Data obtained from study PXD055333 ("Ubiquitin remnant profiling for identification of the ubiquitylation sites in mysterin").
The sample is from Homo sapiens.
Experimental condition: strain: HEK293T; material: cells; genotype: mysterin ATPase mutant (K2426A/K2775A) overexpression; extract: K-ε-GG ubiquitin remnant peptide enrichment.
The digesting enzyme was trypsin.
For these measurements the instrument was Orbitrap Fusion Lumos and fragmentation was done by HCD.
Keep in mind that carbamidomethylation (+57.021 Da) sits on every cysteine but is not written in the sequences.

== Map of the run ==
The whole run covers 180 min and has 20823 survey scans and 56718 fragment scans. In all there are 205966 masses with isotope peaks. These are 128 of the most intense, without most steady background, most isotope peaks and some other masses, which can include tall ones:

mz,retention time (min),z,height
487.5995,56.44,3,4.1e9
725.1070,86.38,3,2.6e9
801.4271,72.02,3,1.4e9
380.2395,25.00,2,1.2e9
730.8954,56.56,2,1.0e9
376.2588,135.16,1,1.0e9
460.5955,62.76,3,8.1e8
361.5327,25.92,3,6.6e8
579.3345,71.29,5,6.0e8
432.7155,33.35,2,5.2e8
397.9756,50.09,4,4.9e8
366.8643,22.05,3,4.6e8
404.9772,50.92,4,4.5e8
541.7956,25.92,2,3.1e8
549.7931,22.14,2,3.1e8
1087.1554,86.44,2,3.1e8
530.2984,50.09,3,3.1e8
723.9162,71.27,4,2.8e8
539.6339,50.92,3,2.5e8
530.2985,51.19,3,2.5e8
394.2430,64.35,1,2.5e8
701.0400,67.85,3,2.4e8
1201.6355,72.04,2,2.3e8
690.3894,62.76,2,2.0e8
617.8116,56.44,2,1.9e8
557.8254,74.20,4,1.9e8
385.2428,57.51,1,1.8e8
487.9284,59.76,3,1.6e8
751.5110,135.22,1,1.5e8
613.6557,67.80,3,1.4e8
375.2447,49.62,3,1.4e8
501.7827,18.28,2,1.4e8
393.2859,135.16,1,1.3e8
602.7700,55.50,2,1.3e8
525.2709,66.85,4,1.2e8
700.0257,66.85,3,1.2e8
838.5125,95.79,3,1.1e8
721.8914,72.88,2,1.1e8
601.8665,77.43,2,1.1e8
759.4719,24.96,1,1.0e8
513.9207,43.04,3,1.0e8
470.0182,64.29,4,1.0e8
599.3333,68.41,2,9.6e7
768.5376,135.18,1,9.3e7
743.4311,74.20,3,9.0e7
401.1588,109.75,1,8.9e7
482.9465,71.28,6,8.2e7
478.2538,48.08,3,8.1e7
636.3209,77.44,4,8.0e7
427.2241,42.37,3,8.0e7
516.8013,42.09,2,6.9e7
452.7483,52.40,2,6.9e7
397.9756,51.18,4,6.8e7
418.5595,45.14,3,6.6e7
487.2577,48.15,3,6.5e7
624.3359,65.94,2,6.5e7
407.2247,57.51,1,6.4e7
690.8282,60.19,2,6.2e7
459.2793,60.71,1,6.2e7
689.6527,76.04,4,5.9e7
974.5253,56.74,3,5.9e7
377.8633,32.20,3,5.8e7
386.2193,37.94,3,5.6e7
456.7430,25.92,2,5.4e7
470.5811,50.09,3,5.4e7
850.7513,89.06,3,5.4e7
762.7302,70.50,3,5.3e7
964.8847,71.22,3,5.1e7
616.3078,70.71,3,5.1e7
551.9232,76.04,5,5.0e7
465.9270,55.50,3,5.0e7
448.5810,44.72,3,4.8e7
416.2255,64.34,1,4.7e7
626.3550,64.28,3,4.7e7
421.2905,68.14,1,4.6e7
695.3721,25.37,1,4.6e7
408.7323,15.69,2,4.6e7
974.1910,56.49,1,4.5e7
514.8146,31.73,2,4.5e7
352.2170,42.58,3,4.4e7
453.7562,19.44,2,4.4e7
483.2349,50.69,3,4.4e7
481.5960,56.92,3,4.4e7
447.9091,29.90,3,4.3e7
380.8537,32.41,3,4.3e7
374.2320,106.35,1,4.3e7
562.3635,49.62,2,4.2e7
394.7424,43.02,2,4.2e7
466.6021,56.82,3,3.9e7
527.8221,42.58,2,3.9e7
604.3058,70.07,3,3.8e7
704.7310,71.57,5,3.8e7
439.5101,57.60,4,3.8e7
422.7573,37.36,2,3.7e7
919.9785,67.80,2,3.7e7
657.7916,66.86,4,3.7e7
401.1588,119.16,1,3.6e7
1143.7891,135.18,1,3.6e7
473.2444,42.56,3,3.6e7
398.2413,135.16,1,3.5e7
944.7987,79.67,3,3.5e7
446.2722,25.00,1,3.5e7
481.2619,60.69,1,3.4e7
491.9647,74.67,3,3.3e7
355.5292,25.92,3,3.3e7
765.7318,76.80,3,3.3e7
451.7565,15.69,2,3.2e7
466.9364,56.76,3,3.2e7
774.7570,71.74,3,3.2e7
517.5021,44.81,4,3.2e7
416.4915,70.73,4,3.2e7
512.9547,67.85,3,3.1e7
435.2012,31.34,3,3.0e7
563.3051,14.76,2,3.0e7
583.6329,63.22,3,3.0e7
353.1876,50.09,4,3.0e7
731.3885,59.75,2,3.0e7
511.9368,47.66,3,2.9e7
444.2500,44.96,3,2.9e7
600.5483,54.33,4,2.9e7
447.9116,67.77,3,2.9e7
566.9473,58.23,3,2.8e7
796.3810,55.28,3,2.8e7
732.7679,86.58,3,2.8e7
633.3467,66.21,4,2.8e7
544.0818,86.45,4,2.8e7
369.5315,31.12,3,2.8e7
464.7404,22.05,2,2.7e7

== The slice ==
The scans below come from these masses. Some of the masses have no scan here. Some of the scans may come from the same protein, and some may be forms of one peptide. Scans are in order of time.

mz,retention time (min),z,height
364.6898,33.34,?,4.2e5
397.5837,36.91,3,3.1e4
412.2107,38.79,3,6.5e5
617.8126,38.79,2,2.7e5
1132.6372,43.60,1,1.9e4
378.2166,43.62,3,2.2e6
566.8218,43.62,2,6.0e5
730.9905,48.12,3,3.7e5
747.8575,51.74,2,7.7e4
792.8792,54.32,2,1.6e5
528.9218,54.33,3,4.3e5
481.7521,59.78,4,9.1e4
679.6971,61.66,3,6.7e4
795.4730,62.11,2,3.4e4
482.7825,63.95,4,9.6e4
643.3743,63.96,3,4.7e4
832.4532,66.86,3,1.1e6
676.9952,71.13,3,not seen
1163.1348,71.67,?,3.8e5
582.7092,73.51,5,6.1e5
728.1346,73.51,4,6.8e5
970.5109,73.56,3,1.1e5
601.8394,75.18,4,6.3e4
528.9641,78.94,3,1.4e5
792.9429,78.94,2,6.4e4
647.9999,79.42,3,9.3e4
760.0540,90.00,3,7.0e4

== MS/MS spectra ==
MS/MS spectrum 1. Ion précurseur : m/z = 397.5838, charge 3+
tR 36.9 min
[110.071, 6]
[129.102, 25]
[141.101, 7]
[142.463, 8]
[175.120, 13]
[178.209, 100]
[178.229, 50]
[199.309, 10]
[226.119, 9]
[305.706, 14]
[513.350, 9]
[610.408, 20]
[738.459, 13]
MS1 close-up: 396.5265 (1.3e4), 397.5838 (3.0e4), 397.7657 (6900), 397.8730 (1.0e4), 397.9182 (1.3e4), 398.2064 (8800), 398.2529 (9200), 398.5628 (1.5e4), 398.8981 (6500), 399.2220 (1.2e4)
Matched peaks:
y4	513.350
y5	610.408
y5^2	305.706
y7	738.459
y1-H2O	129.102
Top hit: LK[GG]PGAPLRPK, probable

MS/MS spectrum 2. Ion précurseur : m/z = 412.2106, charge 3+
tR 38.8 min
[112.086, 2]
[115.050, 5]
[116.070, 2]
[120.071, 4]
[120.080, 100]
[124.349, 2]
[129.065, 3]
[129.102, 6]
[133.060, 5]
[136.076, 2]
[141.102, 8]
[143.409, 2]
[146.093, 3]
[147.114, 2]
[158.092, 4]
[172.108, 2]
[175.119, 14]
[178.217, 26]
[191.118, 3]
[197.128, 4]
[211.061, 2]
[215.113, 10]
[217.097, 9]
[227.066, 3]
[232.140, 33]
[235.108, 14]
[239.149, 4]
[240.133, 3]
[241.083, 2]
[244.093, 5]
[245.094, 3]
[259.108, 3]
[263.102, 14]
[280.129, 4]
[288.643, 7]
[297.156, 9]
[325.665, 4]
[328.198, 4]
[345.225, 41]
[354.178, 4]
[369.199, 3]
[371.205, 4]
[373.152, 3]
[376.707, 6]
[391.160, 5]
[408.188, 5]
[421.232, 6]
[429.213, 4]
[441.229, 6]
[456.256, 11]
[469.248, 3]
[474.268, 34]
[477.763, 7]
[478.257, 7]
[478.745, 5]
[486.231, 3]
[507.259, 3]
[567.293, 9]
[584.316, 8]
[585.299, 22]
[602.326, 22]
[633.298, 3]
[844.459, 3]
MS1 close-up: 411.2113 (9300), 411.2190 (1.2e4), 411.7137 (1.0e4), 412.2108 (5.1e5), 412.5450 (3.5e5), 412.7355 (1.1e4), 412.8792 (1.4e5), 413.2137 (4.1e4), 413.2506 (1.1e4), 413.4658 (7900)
Matched peaks:
y1	175.119
y2	232.140
y3	345.225
y4	474.268
y5	602.326
y6	844.459
b2	263.102
b3	391.160
b4	633.298
y1-NH3	158.092
y2-NH3	215.113
y3-NH3	328.198
y4-H2O	456.256
y5-H2O	584.316
y5-NH3	585.299
y7-H2O^2	477.763
b2-H2O	245.094
b3-H2O	373.152
a2	235.108
int. DQ	244.093
int. QK[GG]	371.205
int. DQK[GG]	486.231
immonium R-NH3	112.086
immonium F	120.080
Top hit: FDQK[GG]QELGR, confident

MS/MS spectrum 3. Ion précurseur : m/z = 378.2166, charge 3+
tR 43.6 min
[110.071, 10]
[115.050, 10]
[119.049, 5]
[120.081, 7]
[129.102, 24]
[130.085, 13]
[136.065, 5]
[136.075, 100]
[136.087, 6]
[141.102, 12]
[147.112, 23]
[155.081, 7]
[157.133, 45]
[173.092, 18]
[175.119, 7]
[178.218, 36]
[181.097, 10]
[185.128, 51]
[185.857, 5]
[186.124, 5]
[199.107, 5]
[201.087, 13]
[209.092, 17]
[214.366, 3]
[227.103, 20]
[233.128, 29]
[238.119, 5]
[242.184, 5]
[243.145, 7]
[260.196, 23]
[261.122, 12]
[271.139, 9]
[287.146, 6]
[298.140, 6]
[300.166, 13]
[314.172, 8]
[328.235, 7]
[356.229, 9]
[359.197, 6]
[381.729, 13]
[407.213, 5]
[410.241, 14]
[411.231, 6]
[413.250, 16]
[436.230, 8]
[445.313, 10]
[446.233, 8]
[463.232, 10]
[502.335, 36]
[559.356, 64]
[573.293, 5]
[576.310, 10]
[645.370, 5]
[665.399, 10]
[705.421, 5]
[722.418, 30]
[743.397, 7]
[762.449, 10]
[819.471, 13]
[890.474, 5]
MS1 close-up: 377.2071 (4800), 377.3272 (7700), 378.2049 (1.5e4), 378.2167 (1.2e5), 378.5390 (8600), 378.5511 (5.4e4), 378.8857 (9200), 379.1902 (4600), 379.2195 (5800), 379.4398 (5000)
Matched peaks:
y1	147.112
y2	260.196
y3	502.335
y4	559.356
y5	722.418
y6	819.471
y6^2	410.241
b2	185.128
b3	314.172
y1-H2O	129.102
y1-NH3	130.085
y2-H2O	242.184
a2	157.133
int. AE-CO	173.092
int. EP-CO	199.107
int. AE	201.087
int. EP-H2O	209.092
int. EP	227.103
int. PY-CO	233.128
int. PY	261.122
int. AEP	298.140
int. GK[GG]	300.166
int. K[GG]I-CO	328.235
int. K[GG]I	356.229
int. GK[GG]I	413.250
int. YGK[GG]	463.232
int. YGK[GG]I	576.310
immonium Y	136.075
Top hit: LAEPYGK[GG]IK, confident

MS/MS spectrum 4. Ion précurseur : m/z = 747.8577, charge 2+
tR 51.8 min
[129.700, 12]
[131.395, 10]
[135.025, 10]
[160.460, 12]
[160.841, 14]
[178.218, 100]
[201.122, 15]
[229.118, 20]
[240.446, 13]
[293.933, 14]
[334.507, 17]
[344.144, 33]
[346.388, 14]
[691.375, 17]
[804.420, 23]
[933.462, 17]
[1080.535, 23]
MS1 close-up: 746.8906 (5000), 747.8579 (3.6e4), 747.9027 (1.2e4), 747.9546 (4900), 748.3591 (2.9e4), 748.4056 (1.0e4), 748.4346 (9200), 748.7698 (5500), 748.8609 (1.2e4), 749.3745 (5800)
Matched peaks:
y6	804.420
y7	933.462
y8	1080.535
b2	229.118
b3	344.144
a2	201.122
Top hit: DLDAFENETAK[GG]K, likely; or DLDAFENETAKK[GG], unlikely
The site of the modification is ambiguous.

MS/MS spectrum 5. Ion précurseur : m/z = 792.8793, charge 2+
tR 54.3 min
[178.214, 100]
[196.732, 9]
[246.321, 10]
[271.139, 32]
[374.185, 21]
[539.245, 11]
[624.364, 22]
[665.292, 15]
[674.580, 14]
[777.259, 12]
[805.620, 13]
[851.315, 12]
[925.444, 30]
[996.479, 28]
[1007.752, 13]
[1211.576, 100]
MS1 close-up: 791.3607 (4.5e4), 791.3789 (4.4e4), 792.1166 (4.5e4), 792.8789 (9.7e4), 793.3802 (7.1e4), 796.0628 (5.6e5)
Matched peaks:
y5	665.292
y7	925.444
y8	996.479
y10	1211.576
b2	374.185
Top hit: MK[GG]SQAFIEMETR, probable

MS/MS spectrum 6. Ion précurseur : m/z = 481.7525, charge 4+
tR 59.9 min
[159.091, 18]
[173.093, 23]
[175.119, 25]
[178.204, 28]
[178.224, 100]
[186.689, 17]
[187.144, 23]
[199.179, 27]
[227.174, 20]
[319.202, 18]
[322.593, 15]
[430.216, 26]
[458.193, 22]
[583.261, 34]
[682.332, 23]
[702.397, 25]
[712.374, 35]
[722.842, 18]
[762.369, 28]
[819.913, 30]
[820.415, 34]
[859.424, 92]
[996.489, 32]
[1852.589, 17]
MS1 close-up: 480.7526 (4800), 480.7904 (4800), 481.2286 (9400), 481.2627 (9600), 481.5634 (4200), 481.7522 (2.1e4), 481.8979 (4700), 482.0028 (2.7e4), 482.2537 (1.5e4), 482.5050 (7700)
Matched peaks:
y1	175.119
y5	762.369
y6	859.424
y6^2	430.216
y7	996.489
y12^2	819.913
a2	187.144
immonium W	159.091
y12^2 13C	820.415
Top hit: ITASEALK[GG]HPWICQR, probable

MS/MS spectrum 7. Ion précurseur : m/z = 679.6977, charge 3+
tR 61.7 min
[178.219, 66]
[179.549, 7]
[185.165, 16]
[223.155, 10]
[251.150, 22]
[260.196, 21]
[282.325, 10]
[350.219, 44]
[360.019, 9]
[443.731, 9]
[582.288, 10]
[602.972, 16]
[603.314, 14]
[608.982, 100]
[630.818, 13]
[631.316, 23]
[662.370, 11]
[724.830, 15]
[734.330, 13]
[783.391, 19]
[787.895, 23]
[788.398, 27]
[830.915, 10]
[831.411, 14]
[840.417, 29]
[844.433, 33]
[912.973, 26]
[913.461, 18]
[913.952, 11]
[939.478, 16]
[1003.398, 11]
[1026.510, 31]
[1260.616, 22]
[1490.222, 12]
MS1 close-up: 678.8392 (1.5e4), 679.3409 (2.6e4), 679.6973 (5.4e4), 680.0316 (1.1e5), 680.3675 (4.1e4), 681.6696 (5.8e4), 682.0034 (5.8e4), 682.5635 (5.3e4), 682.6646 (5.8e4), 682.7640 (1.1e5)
Matched peaks:
y2	260.196
y9	939.478
y10	1026.510
y11^2	582.288
y12	1260.616
y12^2	630.818
y15^2	787.895
y16^2	844.433
y17^2	912.973
y17^3	608.982
b3	350.219
b16-H2O^2	830.915
a2	185.165
y15^2 13C	788.398
b16-H2O^2 13C	831.411
Top hit: VIHLSNLPHSGYSDSAVLK, probable

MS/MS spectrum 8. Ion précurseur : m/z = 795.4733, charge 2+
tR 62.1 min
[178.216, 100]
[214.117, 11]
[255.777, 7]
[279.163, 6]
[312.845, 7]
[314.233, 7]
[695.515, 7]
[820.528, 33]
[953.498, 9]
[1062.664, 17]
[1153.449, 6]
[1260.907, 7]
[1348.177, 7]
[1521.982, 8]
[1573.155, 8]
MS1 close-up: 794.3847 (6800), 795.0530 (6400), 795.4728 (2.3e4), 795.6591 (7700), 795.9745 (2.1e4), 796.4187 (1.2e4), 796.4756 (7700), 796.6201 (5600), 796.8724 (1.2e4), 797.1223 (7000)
Matched peaks:
y8	820.528
y9	1062.664
b2	214.117
Top hit: NVSNLK[GG]PVPLIGPK, possible

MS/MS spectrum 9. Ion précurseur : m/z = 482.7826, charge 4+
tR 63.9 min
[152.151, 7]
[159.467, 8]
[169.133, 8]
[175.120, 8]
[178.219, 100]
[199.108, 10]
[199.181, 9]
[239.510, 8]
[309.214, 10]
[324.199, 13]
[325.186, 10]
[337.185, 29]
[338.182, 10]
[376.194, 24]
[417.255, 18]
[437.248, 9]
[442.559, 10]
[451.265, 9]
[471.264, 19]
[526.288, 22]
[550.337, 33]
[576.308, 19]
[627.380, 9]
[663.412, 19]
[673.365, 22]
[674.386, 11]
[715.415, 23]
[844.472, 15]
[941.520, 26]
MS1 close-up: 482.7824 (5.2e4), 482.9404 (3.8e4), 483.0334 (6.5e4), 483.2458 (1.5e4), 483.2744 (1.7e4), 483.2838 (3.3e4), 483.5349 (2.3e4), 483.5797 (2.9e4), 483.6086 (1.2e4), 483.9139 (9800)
Matched peaks:
y1	175.120
y2	417.255
y5	715.415
y6	844.472
y7	941.520
y7^2	471.264
b3	338.182
b4	451.265
b5	550.337
b6	663.412
y8-H2O^2	526.288
y9-NH3^2	576.308
int. PVQ	325.186
int. SHLV	437.248
Top hit: ISHLVLPVQPENALK[GG]R, confident

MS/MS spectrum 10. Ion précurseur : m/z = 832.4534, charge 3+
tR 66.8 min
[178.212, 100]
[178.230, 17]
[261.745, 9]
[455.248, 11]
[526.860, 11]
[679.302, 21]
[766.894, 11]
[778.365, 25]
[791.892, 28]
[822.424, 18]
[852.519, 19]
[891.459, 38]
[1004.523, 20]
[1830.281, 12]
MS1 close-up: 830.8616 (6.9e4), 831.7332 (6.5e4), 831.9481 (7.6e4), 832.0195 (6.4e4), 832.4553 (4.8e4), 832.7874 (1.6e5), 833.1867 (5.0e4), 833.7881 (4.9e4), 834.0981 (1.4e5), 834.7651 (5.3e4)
Matched peaks:
y6	679.302
y7	778.365
y8	891.459
y9	1004.523
y14^2	822.424
b8	852.519
Top hit: KITGIEPLPGENK[GG]ILVTSNDSR, possible

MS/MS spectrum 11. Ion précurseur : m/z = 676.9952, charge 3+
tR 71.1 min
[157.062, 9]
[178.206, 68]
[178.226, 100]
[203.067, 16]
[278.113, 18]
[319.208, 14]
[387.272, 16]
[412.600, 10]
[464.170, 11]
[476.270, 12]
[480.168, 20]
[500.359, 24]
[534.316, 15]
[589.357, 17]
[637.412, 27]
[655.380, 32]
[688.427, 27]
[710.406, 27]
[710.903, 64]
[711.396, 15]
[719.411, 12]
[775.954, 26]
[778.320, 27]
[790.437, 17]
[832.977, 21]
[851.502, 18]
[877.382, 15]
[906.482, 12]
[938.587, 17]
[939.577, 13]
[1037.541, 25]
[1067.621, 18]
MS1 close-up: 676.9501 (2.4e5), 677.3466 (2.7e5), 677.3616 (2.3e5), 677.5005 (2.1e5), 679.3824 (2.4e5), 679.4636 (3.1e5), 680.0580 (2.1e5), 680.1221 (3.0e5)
Matched peaks:
y4	476.270
y5	589.357
y6	688.427
y7	851.502
y9	1037.541
Top hit: GQK[GG]CEFQDAYVLLSEK, probable

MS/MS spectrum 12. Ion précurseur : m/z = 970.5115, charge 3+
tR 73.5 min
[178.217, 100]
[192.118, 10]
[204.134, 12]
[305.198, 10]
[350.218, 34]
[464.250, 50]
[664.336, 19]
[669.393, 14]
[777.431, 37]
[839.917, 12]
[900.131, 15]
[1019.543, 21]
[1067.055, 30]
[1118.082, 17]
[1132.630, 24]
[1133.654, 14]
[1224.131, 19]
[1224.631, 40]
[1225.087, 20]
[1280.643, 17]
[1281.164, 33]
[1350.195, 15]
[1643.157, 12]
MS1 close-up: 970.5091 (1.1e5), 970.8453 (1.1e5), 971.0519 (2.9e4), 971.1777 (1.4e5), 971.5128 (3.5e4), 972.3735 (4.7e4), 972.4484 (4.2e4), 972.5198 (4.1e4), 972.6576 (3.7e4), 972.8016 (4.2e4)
Relative to scan 7, this peptide measures about 872.44 Da heavier. Recurring here: scan 7's b3. Shifted by that mass, divided by the ion's charge: that scan's y2 to 1132.630 (y9 here), y15^2 to 1224.131 (y22^2 here), y16^2 to 1280.643 (y23^2 here).
Matched peaks:
y2	204.134
y4	464.250
y6	664.336
y8	1019.543
y9	1132.630
y22^2	1224.131
y23^2	1280.643
b3	350.218
b16^2	839.917
b19^2	1067.055
y22^2 13C	1224.631
Top hit: VIHLSNLPHSGYSDSAVLK[GG]LAEPYGK, probable

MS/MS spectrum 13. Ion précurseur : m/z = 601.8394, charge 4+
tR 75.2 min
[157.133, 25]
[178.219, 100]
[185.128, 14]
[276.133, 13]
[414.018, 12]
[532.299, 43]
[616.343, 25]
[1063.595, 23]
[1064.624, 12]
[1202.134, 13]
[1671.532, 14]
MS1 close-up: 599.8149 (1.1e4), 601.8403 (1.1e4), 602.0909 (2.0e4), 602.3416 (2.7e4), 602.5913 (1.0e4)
Matched peaks:
y9	1063.595
y9^2	532.299
y11^2	616.343
b2	185.128
a2	157.133
int. FQ	276.133
Top hit: AIFQLK[GG]SGTLPAPENIHNIVK, possible

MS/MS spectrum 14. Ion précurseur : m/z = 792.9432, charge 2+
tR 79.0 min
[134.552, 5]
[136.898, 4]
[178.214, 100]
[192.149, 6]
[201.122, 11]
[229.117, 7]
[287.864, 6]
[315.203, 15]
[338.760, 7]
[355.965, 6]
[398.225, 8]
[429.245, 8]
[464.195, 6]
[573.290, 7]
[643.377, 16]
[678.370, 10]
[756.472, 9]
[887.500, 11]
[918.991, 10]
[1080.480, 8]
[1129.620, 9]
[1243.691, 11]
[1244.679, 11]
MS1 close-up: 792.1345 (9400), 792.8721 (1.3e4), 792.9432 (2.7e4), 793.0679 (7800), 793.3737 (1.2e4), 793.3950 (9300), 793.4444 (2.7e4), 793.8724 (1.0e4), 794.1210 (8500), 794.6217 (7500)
Matched peaks:
y3	315.203
y4	429.245
y6	643.377
y7	756.472
y8	887.500
y9	1129.620
y10	1243.691
b2	229.117
a2	201.122
Top hit: DLINK[GG]MLTINPAK, confident

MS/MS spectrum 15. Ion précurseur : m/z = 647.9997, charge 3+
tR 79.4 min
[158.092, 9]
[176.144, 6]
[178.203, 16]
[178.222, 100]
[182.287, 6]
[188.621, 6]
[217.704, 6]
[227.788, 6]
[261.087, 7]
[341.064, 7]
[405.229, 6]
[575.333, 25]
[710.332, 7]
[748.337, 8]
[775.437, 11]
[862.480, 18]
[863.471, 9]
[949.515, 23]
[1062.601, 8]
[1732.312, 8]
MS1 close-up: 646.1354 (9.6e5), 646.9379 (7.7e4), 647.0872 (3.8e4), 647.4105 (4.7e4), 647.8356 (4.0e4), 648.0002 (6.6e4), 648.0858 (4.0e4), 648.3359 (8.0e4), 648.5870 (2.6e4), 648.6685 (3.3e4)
Matched peaks:
y5	775.437
y6	862.480
y7	949.515
y8	1062.601
b7-H2O	748.337
a2	158.092
Top hit: NAQTFGFNLSSLCK[GG]LK, probable; or NAQTFGFNLSSLCKLK[GG], unlikely
The site of the modification is ambiguous.

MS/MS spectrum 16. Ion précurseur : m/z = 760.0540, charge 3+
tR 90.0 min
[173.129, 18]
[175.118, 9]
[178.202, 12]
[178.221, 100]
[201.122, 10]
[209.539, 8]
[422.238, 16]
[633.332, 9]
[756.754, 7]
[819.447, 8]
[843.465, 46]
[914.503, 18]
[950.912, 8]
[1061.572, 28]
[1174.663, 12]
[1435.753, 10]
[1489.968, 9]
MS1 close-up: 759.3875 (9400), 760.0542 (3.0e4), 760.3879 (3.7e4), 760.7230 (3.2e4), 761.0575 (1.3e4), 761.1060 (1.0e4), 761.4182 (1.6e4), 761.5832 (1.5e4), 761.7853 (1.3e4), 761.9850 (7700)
Matched peaks:
y1	175.118
y4	633.332
y6	843.465
y6^2	422.238
y7	914.503
y8	1061.572
y9	1174.663
y11	1435.753
b2	201.122
a2	173.129
Top hit: SLADDNNLNFLFAPLSK[GG]ER, probable

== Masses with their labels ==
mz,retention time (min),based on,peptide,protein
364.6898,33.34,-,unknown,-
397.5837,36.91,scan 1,LK[GG]PGAPLRPK,FLNA
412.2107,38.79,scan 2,FDQK[GG]QELGR,MATR3
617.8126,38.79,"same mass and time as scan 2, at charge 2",FDQK[GG]QELGR,MATR3
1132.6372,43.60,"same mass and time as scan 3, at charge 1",LAEPYGK[GG]IK,MATR3
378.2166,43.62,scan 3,LAEPYGK[GG]IK,MATR3
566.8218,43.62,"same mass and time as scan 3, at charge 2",LAEPYGK[GG]IK,MATR3
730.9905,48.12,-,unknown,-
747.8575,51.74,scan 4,DLDAFENETAK[GG]K (site uncertain),CHD1L
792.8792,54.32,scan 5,MK[GG]SQAFIEMETR,MATR3
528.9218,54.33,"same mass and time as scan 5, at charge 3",MK[GG]SQAFIEMETR,MATR3
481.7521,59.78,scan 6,ITASEALK[GG]HPWICQR,CAMK2D
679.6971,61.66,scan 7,VIHLSNLPHSGYSDSAVLK,MATR3
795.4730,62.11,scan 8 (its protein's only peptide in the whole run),NVSNLK[GG]PVPLIGPK (uncertain),"SCCPDH, if the peptide is right (rests on one peptide)"
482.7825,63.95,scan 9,ISHLVLPVQPENALK[GG]R,TOR1AIP1
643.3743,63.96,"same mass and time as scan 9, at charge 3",ISHLVLPVQPENALK[GG]R,TOR1AIP1
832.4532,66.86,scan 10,KITGIEPLPGENK[GG]ILVTSNDSR (uncertain),"WDR44, if the peptide is right"
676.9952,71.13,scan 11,GQK[GG]CEFQDAYVLLSEK,HSPD1
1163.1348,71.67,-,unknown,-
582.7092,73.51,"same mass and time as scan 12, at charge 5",VIHLSNLPHSGYSDSAVLK[GG]LAEPYGK,MATR3
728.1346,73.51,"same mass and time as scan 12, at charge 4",VIHLSNLPHSGYSDSAVLK[GG]LAEPYGK,MATR3
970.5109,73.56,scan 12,VIHLSNLPHSGYSDSAVLK[GG]LAEPYGK,MATR3
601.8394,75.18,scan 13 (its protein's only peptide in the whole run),AIFQLK[GG]SGTLPAPENIHNIVK (uncertain),"PIGA, if the peptide is right (rests on one peptide)"
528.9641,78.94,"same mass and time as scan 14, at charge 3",DLINK[GG]MLTINPAK,CAMK2D
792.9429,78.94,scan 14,DLINK[GG]MLTINPAK,CAMK2D
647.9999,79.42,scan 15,NAQTFGFNLSSLCK[GG]LK (site uncertain),DIAPH3
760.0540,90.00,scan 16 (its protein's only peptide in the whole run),SLADDNNLNFLFAPLSK[GG]ER,CCNYL1 (rests on one peptide)

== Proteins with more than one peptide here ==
- Scans 2, 3, 5, 7 and 12: 5 peptides of Matrin-3 (MATR3, P43243). These scans cover residues 488-524 and 531-542 of its 847 residues.
- Scans 6 and 14: 2 peptides of Calcium/calmodulin-dependent protein kinase type II subunit delta (CAMK2D, Q13557). These scans cover residues 247-259 and 261-275 of its 499 residues.